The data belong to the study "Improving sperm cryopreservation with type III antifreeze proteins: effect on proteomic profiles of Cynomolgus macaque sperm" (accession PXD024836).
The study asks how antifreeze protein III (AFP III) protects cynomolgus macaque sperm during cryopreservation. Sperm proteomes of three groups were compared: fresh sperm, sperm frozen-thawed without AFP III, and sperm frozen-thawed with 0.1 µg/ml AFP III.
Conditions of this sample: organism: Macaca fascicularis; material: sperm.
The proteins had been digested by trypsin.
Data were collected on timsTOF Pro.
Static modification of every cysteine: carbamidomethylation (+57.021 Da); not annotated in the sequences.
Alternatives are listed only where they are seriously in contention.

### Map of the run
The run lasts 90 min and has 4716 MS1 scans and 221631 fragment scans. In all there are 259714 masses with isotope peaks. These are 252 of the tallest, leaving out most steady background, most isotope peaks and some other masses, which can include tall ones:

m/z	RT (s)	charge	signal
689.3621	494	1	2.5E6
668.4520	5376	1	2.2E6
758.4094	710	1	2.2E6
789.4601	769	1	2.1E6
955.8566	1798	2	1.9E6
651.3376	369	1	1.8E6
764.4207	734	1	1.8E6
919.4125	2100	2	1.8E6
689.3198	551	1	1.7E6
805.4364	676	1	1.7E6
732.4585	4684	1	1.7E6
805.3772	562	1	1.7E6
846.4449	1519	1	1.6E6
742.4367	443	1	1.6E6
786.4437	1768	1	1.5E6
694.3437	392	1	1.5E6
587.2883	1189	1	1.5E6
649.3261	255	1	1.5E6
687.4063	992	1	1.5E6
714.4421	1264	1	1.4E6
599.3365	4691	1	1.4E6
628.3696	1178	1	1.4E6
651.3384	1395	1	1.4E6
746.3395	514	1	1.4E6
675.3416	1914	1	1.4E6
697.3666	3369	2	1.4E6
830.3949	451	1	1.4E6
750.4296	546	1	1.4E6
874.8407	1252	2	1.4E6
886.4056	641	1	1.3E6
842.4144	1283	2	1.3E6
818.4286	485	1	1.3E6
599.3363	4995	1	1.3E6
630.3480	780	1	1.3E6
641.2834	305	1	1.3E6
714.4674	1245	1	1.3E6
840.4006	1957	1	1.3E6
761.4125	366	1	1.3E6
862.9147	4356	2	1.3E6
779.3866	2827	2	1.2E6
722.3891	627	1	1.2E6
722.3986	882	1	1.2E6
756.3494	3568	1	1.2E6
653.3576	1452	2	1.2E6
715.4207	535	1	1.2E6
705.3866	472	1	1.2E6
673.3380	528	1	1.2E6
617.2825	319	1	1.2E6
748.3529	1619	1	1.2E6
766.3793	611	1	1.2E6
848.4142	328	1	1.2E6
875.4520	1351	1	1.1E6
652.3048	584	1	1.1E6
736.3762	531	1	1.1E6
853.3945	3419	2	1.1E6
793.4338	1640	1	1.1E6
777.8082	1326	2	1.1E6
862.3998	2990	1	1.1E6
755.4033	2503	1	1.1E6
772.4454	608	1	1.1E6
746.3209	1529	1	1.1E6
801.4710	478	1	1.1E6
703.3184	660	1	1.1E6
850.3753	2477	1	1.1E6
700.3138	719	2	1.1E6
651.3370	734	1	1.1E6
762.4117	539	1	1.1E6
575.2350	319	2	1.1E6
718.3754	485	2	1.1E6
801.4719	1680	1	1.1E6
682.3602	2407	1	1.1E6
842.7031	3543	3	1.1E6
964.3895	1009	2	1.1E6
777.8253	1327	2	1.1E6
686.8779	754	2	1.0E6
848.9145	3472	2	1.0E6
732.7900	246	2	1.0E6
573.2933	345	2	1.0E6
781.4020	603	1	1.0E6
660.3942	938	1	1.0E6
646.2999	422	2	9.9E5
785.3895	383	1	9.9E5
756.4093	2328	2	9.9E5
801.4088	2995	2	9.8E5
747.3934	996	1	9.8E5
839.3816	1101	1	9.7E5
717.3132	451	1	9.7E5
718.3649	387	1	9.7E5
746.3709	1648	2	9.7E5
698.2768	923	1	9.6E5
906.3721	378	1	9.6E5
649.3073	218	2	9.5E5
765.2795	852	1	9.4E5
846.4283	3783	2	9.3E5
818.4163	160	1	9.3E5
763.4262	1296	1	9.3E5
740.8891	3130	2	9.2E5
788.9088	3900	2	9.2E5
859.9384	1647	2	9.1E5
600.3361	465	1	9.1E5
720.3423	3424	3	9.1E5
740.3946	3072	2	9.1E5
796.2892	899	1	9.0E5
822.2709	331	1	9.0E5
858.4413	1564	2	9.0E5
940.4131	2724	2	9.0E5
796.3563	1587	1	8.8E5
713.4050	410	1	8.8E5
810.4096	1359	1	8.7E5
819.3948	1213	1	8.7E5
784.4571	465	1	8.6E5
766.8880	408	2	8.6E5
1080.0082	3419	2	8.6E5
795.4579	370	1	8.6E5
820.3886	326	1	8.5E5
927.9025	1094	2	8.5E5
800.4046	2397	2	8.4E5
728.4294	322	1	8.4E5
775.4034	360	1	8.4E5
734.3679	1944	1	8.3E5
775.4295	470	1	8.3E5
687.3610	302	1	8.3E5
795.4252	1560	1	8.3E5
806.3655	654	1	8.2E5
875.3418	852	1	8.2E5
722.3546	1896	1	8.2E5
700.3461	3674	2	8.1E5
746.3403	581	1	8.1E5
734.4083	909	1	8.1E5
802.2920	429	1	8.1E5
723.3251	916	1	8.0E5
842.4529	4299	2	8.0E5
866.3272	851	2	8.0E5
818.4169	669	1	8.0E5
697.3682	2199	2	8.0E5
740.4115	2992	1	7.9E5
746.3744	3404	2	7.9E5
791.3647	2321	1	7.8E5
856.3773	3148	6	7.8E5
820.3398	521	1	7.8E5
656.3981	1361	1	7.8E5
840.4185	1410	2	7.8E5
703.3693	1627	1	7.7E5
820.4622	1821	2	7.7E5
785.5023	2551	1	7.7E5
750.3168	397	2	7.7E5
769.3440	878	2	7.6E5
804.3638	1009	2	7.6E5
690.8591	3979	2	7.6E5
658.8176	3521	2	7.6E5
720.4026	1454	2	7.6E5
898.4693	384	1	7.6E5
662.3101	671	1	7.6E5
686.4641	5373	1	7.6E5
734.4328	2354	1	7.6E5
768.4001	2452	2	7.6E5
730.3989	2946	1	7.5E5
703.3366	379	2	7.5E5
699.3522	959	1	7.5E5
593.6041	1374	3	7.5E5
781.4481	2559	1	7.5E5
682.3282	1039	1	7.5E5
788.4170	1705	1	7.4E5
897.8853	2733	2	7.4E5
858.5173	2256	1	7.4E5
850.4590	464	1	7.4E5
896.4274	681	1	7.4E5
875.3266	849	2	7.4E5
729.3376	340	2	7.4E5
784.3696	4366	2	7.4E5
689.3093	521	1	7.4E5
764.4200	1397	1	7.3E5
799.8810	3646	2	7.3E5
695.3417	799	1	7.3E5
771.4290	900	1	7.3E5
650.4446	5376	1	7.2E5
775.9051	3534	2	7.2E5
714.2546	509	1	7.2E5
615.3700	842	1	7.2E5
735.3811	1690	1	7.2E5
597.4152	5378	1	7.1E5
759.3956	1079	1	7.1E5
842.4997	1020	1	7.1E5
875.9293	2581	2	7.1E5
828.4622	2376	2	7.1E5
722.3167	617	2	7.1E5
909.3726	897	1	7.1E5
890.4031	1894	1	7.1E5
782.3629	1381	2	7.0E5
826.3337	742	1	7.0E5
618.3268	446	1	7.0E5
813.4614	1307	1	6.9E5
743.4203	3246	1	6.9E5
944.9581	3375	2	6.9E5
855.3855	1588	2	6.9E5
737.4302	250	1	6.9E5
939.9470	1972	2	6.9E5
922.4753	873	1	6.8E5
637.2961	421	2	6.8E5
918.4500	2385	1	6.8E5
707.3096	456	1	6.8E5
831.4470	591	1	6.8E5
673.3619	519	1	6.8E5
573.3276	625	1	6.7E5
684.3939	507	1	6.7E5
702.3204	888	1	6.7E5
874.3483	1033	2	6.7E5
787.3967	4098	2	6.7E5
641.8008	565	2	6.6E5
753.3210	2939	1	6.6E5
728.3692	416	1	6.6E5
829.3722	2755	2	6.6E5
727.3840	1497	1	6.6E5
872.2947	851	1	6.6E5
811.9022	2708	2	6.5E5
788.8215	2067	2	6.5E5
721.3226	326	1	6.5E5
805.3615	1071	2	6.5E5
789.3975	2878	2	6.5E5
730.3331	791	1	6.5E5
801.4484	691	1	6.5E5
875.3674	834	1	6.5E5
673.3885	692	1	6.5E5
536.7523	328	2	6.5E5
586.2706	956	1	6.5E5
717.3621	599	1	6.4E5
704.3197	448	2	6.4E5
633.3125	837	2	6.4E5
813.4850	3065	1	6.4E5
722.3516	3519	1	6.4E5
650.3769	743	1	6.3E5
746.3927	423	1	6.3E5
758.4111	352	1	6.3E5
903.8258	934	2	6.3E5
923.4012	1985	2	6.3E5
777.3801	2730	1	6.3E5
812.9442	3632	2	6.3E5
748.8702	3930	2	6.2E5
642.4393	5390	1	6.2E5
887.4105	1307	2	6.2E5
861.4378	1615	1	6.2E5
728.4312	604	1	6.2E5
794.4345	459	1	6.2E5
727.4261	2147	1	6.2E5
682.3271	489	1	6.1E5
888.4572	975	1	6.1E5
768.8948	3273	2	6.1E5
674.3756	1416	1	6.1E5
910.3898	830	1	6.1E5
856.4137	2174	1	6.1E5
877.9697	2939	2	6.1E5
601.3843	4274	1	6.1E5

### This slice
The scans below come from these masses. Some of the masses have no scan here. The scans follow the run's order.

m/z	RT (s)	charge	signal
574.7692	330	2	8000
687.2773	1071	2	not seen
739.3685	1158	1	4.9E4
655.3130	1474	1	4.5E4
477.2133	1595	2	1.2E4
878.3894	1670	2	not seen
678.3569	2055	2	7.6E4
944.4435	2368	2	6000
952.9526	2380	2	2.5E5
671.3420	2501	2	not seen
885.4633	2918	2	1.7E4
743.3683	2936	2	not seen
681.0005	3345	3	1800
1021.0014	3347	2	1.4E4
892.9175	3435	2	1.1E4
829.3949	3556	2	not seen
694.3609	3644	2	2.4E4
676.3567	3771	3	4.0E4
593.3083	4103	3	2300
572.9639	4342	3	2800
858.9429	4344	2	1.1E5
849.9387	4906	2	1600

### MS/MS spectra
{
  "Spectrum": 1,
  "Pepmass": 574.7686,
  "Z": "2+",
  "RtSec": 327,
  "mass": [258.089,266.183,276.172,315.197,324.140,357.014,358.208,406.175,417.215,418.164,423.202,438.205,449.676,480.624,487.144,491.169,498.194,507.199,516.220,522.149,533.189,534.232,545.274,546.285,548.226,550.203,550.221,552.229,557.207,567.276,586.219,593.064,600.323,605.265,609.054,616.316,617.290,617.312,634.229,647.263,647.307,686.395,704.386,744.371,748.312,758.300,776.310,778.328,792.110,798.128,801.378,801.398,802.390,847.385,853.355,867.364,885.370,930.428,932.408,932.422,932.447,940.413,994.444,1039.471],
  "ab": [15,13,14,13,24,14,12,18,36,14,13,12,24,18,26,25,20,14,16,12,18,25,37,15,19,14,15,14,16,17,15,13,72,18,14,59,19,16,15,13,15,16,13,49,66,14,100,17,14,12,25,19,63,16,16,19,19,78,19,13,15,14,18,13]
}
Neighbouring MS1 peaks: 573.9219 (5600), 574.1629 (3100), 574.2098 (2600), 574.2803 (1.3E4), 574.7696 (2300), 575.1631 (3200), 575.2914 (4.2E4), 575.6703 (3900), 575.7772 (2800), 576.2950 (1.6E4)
Candidate: AFEGQAQGANR, probability 0.99
Peaks accounted for: 417.215 is y4, 545.274 is y5, 616.316 is y6, 744.371 is y7, 801.398 is y8, 930.428 is y9

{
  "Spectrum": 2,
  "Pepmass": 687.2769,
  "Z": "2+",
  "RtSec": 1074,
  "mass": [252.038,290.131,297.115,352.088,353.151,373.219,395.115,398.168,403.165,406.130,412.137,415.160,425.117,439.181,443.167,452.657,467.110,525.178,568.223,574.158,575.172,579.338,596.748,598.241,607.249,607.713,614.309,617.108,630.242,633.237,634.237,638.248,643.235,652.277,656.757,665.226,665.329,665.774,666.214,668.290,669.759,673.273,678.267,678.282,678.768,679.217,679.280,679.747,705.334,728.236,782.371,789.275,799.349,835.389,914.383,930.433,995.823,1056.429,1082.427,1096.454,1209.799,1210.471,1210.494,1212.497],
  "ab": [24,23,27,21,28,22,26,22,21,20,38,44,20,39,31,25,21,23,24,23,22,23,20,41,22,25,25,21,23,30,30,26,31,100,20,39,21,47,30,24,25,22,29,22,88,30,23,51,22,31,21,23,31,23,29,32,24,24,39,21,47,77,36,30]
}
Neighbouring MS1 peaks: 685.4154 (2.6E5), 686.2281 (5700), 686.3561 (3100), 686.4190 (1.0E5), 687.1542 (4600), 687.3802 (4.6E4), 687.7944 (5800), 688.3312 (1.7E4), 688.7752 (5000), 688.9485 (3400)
Candidate: YQQ(-17.03)GDFGYCPR, probability 0.60 or YQ(-17.03)QGDFGYCPR, probability 0.10
Same sequence; the site is what is uncertain.
Peaks accounted for (top candidate): 652.277 is y5, 799.349 is y6, 914.383 is y7, 1082.427 is y9, 1210.494 is y10, 403.165 is b3, 596.748 is y10-H2O²⁺, 678.282 is prec-H2O²⁺, 678.768 is prec-NH3²⁺

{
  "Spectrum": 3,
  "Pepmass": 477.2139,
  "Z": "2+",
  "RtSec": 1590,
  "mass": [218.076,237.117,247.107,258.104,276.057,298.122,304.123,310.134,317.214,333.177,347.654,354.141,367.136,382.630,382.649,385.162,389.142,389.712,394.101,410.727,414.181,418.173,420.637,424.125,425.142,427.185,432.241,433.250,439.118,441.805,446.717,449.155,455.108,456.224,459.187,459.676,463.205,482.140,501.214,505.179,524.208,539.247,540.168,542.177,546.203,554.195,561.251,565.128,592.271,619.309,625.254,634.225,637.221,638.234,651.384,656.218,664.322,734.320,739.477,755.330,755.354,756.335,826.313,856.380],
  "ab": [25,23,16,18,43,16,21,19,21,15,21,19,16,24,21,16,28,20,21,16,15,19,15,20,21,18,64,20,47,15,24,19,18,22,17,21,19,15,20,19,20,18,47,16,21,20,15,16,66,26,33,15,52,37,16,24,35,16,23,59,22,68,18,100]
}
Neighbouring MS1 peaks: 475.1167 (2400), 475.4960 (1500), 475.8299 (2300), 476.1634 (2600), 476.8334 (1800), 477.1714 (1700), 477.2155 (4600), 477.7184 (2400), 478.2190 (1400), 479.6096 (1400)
Candidate: PTYCDLGK, probability 0.90
Peaks accounted for: 317.214 is y3, 432.241 is y4, 592.271 is y5, 755.330 is y6, 856.380 is y7, 637.221 is b5, 389.142 is CDL internal, 425.142 is TYC internal, 540.168 is TYCD internal

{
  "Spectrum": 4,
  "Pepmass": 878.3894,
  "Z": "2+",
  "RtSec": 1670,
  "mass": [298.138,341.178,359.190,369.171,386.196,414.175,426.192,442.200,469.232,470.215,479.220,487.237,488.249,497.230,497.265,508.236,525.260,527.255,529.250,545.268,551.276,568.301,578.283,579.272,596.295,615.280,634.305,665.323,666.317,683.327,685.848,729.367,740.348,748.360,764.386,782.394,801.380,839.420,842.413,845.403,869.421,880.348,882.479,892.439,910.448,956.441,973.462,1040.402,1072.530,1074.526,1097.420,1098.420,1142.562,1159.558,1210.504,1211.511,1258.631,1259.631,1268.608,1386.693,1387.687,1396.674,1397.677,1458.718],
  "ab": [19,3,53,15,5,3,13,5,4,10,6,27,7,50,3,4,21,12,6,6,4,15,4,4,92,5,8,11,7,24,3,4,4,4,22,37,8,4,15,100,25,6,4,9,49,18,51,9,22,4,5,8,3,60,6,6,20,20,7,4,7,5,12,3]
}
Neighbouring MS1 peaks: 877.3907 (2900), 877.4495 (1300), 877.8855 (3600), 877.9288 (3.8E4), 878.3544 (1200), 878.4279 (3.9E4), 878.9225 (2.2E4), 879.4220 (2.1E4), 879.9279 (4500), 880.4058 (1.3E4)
Candidate: no confident match

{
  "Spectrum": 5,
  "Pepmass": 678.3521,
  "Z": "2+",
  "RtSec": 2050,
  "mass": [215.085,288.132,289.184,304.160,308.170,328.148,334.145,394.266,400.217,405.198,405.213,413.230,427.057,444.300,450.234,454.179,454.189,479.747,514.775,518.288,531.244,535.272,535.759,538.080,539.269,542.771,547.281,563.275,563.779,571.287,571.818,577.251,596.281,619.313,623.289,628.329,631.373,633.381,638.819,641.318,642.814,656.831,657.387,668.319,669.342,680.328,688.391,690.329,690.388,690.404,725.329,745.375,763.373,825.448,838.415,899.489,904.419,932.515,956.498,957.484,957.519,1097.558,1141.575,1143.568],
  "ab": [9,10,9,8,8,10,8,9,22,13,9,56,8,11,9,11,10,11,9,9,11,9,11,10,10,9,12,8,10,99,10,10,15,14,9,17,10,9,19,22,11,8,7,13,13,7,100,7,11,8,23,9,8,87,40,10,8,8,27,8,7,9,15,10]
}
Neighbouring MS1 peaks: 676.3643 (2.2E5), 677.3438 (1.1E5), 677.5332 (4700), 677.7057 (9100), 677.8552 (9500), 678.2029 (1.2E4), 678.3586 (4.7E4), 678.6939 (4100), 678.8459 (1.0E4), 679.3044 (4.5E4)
Candidate: TLGQMHGLLTER, probability 0.99
Peaks accounted for: 304.160 is y2, 405.213 is y3, 518.288 is y4, 631.373 is y5, 688.391 is y6, 825.448 is y7, 413.230 is y7²⁺, 956.498 is y8, 542.771 is y9²⁺, 1141.575 is y10, 571.287 is y10²⁺, 400.217 is b4, 668.319 is b6, 725.329 is b7, 838.415 is b8, 619.313 is y11-NH3²⁺, 669.342 is prec-H2O²⁺, 308.170 is HGL internal

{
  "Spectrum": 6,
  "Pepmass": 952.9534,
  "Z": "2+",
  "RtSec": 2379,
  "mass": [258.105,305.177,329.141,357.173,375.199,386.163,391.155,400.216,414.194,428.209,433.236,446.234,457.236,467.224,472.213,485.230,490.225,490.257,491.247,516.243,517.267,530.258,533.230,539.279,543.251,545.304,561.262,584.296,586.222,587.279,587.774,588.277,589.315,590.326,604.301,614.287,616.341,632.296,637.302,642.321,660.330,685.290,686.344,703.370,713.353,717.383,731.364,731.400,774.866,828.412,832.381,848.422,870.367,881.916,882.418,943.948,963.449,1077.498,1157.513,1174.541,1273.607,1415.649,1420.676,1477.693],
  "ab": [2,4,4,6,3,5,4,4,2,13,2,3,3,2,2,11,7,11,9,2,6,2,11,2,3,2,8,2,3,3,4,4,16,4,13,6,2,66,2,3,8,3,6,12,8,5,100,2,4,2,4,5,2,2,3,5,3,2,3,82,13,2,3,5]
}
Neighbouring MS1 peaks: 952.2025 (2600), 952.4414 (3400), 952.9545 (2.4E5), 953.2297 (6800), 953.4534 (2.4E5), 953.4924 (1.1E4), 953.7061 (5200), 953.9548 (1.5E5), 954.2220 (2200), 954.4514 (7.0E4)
Candidate: AAVDAGFVPNDMQVGQTGK, probability 0.99
Peaks accounted for: 305.177 is y3, 433.236 is y4, 490.257 is y5, 717.383 is y7, 848.422 is y8, 963.449 is y9, 1174.541 is y11, 587.774 is y11²⁺, 1273.607 is y12, 637.302 is y12²⁺, 1420.676 is y13, 1477.693 is y14, 774.866 is y15²⁺, 832.381 is y16²⁺, 881.916 is y17²⁺, 357.173 is b4, 428.209 is b5, 485.230 is b6, 632.296 is b7, 731.364 is b8, 828.412 is b9, 1415.649 is b14, 1157.513 is y11-NH3, 467.224 is b6-H2O, 614.287 is b7-H2O, 713.353 is b8-H2O, 400.216 is a5, 457.236 is a6, 604.301 is a7, 703.370 is a8, 943.948 is prec-H2O²⁺, 375.199 is AGFV internal, 391.155 is DAGF internal, 586.222 is PNDMQ internal, 685.290 is PNDMQV internal, 588.277 is y11²⁺ 13C, 882.418 is y17²⁺ 13C

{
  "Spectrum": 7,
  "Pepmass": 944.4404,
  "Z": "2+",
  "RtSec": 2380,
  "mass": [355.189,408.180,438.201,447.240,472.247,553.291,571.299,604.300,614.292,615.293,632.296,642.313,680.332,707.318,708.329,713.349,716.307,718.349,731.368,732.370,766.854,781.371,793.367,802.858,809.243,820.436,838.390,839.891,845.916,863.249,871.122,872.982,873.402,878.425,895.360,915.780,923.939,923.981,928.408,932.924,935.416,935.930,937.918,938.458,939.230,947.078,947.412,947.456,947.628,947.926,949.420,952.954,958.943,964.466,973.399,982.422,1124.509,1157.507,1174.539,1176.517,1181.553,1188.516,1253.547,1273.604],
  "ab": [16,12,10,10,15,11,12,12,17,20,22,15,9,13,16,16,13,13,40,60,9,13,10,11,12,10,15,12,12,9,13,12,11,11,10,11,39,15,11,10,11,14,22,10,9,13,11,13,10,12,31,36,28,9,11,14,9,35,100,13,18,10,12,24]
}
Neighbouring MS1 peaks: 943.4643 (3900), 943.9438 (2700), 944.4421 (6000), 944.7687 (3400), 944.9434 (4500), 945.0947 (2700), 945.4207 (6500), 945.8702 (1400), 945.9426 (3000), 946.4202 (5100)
Candidate: none found

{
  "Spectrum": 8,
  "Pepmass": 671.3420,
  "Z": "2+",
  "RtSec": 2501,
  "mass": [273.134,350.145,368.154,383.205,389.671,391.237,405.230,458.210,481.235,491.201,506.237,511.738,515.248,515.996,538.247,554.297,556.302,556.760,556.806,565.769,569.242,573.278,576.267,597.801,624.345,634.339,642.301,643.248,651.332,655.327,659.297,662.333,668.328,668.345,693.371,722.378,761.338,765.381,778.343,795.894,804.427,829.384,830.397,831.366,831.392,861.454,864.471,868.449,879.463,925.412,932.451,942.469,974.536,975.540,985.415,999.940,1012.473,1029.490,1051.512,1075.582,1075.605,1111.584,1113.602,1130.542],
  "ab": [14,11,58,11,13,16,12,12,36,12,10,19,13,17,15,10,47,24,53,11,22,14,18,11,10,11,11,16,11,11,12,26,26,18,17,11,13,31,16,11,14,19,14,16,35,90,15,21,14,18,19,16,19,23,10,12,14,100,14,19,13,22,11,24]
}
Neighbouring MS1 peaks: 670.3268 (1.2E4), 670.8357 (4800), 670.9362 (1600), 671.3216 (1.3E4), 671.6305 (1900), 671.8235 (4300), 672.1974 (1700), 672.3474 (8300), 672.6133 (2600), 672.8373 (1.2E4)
Candidate: TEHLGLNWFPK, probability 0.99
Peaks accounted for: 391.237 is y3, 804.427 is y6, 861.454 is y7, 974.536 is y8, 1111.584 is y9, 556.302 is y9²⁺, 368.154 is b3, 481.235 is b4, 538.247 is b5, 651.332 is b6, 765.381 is b7, 350.145 is b3-H2O, 662.333 is prec-H2O²⁺, 556.806 is y9²⁺ 13C, 975.540 is y8 13C

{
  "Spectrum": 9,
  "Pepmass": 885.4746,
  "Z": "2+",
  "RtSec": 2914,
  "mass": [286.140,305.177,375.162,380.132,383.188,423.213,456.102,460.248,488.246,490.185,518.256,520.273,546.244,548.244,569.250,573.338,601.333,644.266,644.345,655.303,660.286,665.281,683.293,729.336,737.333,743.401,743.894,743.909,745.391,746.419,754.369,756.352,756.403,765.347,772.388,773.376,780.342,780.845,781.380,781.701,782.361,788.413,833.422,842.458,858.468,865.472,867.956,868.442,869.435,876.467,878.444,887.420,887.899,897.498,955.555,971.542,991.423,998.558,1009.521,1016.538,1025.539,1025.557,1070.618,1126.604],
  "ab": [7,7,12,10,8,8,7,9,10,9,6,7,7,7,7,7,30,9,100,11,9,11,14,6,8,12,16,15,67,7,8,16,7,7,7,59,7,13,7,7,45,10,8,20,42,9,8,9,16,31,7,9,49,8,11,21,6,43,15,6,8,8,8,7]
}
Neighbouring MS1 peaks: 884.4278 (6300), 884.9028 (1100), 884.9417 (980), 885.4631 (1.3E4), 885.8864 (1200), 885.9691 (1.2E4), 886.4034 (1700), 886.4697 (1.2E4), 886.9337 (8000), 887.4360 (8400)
Candidate: QLTNENVILTPGPAFR, probability 0.85
Peaks accounted for: 644.345 is y6, 745.391 is y7, 858.468 is y8, 971.542 is y9, 1070.618 is y10, 1025.557 is b9, 1126.604 is b10, 756.403 is y14-NH3²⁺, 569.250 is b5-NH3, 683.293 is b6-NH3, 781.380 is b7-H2O, 782.361 is b7-NH3, 876.467 is prec-H2O²⁺

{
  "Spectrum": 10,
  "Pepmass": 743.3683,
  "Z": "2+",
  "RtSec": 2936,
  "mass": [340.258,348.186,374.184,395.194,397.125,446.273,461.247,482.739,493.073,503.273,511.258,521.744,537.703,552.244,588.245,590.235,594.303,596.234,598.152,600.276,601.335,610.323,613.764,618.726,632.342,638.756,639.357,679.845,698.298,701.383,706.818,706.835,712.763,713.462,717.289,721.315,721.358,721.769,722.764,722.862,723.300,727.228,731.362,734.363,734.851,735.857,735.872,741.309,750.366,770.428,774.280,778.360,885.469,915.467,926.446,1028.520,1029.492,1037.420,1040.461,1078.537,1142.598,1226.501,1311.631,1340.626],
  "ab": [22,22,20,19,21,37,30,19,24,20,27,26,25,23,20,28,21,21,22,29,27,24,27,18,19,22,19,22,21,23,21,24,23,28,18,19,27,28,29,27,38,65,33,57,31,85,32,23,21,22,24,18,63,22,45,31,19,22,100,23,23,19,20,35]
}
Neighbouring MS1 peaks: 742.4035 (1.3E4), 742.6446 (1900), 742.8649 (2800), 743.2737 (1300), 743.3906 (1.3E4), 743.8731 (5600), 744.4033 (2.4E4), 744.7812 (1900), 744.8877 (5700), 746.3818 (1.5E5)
Candidate: unidentified

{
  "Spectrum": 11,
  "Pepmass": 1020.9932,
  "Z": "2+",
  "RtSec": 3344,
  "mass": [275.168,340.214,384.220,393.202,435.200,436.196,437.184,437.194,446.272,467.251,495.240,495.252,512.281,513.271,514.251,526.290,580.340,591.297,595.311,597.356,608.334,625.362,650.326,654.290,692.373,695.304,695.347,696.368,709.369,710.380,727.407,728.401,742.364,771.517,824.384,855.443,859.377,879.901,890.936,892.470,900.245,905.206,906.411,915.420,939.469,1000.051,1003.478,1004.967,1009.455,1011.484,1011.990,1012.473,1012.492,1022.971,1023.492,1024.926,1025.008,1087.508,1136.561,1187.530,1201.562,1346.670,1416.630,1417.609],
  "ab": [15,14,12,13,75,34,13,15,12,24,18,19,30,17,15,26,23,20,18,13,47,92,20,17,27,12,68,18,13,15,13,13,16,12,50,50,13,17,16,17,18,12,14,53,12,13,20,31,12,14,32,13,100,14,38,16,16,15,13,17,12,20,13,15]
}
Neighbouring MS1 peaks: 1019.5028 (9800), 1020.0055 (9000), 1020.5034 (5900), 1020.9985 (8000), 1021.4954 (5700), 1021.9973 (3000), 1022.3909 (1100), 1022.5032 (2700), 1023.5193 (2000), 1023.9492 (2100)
Candidate: IVANNITETNFEFLCQK, probability 0.90
Peaks accounted for: 275.168 is y2, 435.200 is y3, 695.347 is y5, 824.384 is y6, 1416.630 is y11, 512.281 is b5, 625.362 is b6, 855.443 is b8, 1346.670 is b12, 906.411 is y15-NH3²⁺, 495.252 is b5-NH3, 608.334 is b6-NH3, 709.369 is b7-NH3, 939.469 is b9-NH3, 1011.990 is prec-H2O²⁺, 1012.492 is prec-NH3²⁺

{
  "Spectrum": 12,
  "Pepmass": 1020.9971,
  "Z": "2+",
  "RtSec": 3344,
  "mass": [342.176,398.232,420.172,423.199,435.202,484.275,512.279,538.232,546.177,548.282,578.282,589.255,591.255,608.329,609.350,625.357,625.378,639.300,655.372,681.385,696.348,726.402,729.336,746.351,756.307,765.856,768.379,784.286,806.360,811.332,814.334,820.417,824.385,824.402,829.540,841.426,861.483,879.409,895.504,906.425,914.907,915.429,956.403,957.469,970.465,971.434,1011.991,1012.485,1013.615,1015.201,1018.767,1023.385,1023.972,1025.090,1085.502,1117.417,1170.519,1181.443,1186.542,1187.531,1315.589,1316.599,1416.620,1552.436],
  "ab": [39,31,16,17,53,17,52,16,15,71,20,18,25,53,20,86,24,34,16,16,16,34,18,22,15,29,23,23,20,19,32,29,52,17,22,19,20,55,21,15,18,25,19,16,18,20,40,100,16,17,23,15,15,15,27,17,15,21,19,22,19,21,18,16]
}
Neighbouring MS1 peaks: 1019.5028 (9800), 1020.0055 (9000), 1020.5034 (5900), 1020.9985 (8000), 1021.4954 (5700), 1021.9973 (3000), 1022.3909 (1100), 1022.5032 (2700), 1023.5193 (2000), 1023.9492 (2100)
Same precursor as scan 11 and at about the same time. Shared peaks include scan 11's b5, b6, y3, y6 and y11.
Candidate: IVANNITETNFEFLCQK, probability 0.99
Peaks accounted for: 435.202 is y3, 548.282 is y4, 824.402 is y6, 1085.502 is y8, 1186.542 is y9, 1315.589 is y10, 1416.620 is y11, 879.409 is y14²⁺, 914.907 is y15²⁺, 398.232 is b4, 512.279 is b5, 625.357 is b6, 726.402 is b7, 906.425 is y15-NH3²⁺, 608.329 is b6-NH3, 1011.991 is prec-H2O²⁺, 1012.485 is prec-NH3²⁺, 342.176 is NNI internal, 1316.599 is y10 13C

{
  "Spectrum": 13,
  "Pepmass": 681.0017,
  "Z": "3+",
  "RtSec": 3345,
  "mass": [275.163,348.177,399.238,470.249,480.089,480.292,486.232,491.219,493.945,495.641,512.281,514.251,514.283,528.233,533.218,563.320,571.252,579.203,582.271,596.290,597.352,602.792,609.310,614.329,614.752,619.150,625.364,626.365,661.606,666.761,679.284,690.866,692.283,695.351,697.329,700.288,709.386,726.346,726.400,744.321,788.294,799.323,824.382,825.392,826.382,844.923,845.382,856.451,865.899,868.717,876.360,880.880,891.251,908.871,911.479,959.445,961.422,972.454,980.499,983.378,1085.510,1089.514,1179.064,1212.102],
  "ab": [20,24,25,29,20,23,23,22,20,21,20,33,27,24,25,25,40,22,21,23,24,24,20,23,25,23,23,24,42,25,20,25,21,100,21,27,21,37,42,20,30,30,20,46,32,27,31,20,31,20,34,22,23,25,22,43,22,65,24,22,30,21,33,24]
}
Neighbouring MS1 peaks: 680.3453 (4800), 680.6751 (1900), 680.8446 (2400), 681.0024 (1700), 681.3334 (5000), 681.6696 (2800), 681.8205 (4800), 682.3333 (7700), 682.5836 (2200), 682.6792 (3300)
The same neutral mass as scan 12, at another charge and at about the same time. The peaks in common include that scan's b5, b6, b7 and y8.
Candidate: IVANNITETNFEFLCQK, probability 0.90
Peaks accounted for: 695.351 is y5, 348.177 is y5²⁺, 824.382 is y6, 486.232 is y7²⁺, 1085.510 is y8, 512.281 is b5, 625.364 is b6, 726.400 is b7, 709.386 is b7-NH3

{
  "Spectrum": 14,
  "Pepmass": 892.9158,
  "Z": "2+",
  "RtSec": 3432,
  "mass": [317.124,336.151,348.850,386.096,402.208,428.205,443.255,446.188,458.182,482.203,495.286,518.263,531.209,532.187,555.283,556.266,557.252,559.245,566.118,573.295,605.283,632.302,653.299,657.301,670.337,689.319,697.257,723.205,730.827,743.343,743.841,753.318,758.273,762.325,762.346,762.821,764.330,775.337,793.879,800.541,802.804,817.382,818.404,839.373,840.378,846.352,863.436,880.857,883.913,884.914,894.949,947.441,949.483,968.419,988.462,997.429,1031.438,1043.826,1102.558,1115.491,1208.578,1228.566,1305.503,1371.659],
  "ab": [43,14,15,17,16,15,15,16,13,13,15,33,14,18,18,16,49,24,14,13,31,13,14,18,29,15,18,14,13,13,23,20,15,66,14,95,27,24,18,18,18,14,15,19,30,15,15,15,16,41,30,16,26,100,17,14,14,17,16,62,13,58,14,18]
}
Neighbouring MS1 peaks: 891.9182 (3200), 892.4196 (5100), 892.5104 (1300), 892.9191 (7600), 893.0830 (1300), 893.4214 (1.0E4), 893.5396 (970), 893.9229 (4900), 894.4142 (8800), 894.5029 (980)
Candidate: AEVQELFESFSADGQK, probability 0.90
Peaks accounted for: 518.263 is y5, 605.283 is y6, 839.373 is y8, 968.419 is y9, 1115.491 is y10, 1228.566 is y11, 743.343 is y13²⁺, 428.205 is b4, 557.252 is b5, 670.337 is b6, 653.299 is b6-NH3, 883.913 is prec-H2O²⁺, 743.841 is y13²⁺ 13C

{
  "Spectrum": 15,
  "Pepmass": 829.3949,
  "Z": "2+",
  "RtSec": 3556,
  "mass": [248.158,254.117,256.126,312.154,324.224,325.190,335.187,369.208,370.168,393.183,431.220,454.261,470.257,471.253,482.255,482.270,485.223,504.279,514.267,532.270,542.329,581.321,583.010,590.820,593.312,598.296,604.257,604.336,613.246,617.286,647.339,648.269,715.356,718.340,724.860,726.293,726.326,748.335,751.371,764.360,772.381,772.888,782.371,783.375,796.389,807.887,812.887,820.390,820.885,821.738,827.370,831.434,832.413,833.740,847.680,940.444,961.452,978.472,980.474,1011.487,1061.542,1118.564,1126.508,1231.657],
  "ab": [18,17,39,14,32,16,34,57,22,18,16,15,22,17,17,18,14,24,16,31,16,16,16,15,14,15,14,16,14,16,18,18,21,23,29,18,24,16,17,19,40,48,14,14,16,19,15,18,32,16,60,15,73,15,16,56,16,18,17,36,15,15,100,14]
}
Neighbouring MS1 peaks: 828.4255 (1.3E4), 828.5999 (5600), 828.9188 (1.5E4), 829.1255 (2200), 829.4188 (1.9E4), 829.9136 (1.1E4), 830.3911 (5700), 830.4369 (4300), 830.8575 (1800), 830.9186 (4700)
Candidate: PSALYDALTEDFSTK, probability 0.99
Peaks accounted for: 248.158 is y2, 335.187 is y3, 482.255 is y4, 726.326 is y6, 827.370 is y7, 940.444 is y8, 1011.487 is y9, 1126.508 is y10, 256.126 is b3, 369.208 is b4, 532.270 is b5, 718.340 is b7, 831.434 is b8, 514.267 is b5-H2O, 504.279 is a5, 820.390 is prec-H2O²⁺, 820.885 is prec-NH3²⁺

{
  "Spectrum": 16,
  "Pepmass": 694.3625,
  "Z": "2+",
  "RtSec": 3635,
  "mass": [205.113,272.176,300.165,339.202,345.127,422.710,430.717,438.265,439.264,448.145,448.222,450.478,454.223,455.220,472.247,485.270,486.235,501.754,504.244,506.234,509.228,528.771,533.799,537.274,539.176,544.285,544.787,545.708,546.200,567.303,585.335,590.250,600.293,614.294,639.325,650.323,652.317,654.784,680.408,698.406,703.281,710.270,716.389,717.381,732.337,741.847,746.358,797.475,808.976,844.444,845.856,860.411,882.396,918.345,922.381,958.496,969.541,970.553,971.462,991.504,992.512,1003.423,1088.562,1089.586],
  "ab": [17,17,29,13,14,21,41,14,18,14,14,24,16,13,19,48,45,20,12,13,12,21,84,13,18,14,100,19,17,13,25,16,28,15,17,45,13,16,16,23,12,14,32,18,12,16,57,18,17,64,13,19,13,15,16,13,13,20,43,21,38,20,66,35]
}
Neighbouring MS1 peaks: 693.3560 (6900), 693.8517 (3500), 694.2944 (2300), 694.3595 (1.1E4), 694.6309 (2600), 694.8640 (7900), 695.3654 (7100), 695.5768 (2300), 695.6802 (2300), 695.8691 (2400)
Candidate: LWPFQVINEGGK, probability 0.65
Peaks accounted for: 504.244 is y5, 716.389 is y7, 844.444 is y8, 991.504 is y9, 1088.562 is y10, 544.787 is y10²⁺, 300.165 is b2, 544.285 is b4, 486.235 is y5-H2O, 600.293 is y6-NH3, 272.176 is a2, 472.247 is PFQV internal, 585.335 is PFQVI internal

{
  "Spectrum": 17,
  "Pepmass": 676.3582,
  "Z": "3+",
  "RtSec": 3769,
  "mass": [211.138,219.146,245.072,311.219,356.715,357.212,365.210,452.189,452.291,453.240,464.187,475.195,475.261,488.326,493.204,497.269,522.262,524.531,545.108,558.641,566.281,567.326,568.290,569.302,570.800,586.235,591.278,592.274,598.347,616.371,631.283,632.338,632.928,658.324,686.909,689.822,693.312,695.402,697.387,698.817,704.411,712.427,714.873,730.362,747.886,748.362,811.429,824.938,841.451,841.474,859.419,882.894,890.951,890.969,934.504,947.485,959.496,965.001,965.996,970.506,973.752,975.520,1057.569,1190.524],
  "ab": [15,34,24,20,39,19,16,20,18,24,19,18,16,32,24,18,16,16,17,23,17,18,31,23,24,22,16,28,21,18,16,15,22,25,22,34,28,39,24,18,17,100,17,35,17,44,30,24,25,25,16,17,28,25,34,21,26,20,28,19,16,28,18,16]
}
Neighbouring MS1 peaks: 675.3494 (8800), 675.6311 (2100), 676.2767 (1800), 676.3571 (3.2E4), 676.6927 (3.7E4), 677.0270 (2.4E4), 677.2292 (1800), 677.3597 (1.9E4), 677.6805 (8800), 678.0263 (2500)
Candidate: VFD(-18.01)EFKPLVEEPQNLIK, probability 0.20 or VFDE(-18.01)FKPLVEEPQNLIK, probability 0.15
Same sequence; the site is what is uncertain.
Peaks accounted for (top candidate): 712.427 is y6, 356.715 is y6²⁺, 841.474 is y7, 970.506 is y8, 704.411 is y12²⁺, 890.969 is y15²⁺, 748.362 is b6, 1057.569 is b9, 658.324 is b11²⁺, 598.347 is y5-NH3, 695.402 is y6-NH3, 730.362 is b6-H2O, 219.146 is a2, 453.240 is PQNL internal, 568.290 is PLVEE internal

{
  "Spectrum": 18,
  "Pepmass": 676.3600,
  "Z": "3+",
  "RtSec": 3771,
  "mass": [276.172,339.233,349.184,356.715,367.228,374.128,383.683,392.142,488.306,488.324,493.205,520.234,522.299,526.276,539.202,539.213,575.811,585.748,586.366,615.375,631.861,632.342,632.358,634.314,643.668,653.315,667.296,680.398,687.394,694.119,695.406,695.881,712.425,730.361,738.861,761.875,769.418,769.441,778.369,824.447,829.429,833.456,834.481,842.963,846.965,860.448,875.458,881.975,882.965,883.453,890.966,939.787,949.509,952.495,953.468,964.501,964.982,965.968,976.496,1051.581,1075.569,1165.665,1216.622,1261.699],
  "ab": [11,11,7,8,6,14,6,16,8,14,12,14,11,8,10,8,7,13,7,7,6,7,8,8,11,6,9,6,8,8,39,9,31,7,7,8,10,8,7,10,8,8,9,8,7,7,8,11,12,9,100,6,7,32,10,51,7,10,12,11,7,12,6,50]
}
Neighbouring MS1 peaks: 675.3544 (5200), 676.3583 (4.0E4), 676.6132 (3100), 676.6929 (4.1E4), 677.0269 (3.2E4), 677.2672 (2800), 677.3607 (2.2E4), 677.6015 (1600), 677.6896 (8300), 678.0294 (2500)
Candidate: VFDEFKPLVE(-18.01)EPQNLIK, probability 0.50 or VFDEFKPLVEE(-18.01)PQNLIK, probability 0.40
Same sequence; the site is what is uncertain.
Peaks accounted for (top candidate): 615.375 is y5, 712.425 is y6, 356.715 is y6²⁺, 952.495 is y8, 1051.581 is y9, 1261.699 is y11, 695.406 is y12²⁺, 833.456 is y14²⁺, 890.966 is y15²⁺, 964.501 is y16²⁺, 383.683 is b6²⁺, 976.496 is b8, 1075.569 is b9, 824.447 is y7-NH3, 881.975 is y15-H2O²⁺, 761.875 is b13-H2O²⁺, 339.233 is KPL internal, 374.128 is FDE-H2O internal, 392.142 is FDE internal, 520.234 is DEFK internal

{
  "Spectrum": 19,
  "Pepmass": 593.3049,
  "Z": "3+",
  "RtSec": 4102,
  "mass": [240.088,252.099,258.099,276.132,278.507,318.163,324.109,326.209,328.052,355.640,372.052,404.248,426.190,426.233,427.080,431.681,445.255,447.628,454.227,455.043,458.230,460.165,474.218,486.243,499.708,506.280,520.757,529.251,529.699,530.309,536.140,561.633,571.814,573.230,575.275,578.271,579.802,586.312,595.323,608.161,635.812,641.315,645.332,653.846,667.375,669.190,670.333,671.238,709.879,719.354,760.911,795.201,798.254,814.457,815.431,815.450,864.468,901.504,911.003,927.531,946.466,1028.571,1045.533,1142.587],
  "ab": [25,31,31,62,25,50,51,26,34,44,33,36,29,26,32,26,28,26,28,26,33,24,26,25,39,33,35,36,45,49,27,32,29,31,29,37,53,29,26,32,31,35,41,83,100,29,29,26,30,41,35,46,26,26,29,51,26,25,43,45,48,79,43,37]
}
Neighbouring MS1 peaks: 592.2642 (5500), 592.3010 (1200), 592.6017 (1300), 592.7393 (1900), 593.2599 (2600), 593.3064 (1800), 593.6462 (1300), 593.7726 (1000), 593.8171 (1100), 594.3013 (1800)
Candidate: EQTIYN(+0.98)TIFHELIR, probability 0.55
Peaks accounted for: 814.457 is y6, 927.531 is y7, 1028.571 is y8, 653.846 is y10²⁺, 760.911 is y12²⁺, 506.280 is y8-NH3²⁺, 645.332 is y10-NH3²⁺, 454.227 is b4-H2O, 946.466 is b8-H2O

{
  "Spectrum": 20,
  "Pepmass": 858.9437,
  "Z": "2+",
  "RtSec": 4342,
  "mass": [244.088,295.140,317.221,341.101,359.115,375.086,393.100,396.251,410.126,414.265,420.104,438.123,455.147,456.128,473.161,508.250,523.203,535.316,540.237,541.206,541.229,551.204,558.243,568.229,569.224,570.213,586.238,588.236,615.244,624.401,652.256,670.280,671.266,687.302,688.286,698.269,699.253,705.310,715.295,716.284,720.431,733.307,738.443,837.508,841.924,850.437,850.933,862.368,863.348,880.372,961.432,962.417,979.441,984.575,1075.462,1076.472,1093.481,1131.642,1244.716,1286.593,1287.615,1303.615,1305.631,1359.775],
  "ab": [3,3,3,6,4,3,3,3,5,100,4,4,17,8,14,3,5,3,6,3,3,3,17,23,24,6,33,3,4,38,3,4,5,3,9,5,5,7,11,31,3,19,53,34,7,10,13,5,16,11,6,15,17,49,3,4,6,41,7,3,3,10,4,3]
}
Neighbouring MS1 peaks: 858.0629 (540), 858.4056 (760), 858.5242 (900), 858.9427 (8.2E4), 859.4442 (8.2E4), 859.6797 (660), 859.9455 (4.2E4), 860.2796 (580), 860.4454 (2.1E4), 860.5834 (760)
Candidate: ENDNLFFVNPIPLGK, probability 0.99
Peaks accounted for: 414.265 is y4, 624.401 is y6, 738.443 is y7, 837.508 is y8, 984.575 is y9, 1131.642 is y10, 1244.716 is y11, 244.088 is b2, 359.115 is b3, 473.161 is b4, 586.238 is b5, 733.307 is b6, 880.372 is b7, 979.441 is b8, 1093.481 is b9, 1303.615 is b11, 341.101 is b3-H2O, 455.147 is b4-H2O, 456.128 is b4-NH3, 568.229 is b5-H2O, 715.295 is b6-H2O, 716.284 is b6-NH3, 862.368 is b7-H2O, 863.348 is b7-NH3, 961.432 is b8-H2O, 962.417 is b8-NH3, 1075.462 is b9-H2O, 1286.593 is b11-NH3, 558.243 is a5, 705.310 is a6, 850.437 is prec-NH3²⁺, 295.140 is FF internal, 508.250 is FFVN internal, 850.933 is prec-NH3²⁺ 13C

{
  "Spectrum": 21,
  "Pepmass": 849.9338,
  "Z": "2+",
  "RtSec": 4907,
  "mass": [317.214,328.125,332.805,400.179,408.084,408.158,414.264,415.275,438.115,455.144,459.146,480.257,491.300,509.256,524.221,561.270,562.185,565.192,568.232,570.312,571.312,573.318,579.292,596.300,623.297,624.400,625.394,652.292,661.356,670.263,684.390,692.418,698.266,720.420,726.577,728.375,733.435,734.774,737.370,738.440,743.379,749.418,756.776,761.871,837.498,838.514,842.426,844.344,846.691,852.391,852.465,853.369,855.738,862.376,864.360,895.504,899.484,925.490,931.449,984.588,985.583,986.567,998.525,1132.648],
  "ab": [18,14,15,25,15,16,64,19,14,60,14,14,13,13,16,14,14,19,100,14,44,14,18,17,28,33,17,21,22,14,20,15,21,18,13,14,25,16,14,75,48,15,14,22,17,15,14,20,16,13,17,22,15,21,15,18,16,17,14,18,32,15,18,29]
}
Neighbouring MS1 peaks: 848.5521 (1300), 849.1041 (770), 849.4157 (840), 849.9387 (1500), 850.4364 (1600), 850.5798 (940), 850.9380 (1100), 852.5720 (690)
Compared with scan 20, the neutral mass is about 18.02 Da lighter. The peaks in common include that scan's y4, y6, y7, y8 and y9. Shifted by that mass: scan 20's b4 to 455.144, b5 to 568.232.
Candidate: (-18.01)-ENDNLFFVNPIPLGK, probability 0.75
Peaks accounted for: 317.214 is y3, 414.264 is y4, 624.400 is y6, 738.440 is y7, 837.498 is y8, 984.588 is y9, 455.144 is b4, 568.232 is b5, 862.376 is b7, 438.115 is b4-NH3, 698.266 is b6-NH3, 844.344 is b7-H2O

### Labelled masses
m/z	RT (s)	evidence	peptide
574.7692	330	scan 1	AFEGQAQGANR
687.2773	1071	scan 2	YQQ(-17.03)GDFGYCPR (uncertain)
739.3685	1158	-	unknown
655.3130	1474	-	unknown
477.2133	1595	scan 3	PTYCDLGK
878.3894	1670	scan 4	unknown
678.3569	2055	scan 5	TLGQMHGLLTER
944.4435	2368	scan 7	unknown
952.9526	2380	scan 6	AAVDAGFVPNDMQVGQTGK
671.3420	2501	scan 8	TEHLGLNWFPK
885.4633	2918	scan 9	QLTNENVILTPGPAFR
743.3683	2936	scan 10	unknown
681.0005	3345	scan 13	IVANNITETNFEFLCQK
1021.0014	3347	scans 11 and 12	IVANNITETNFEFLCQK
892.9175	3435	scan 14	AEVQELFESFSADGQK
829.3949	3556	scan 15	PSALYDALTEDFSTK
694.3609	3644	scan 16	LWPFQVINEGGK (uncertain)
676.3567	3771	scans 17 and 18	VFDEFKPLVE(-18.01)EPQNLIK (site uncertain)
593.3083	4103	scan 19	EQTIYN(+0.98)TIFHELIR (uncertain)
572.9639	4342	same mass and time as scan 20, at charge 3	ENDNLFFVNPIPLGK
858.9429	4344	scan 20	ENDNLFFVNPIPLGK
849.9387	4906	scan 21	(-18.01)-ENDNLFFVNPIPLGK (uncertain)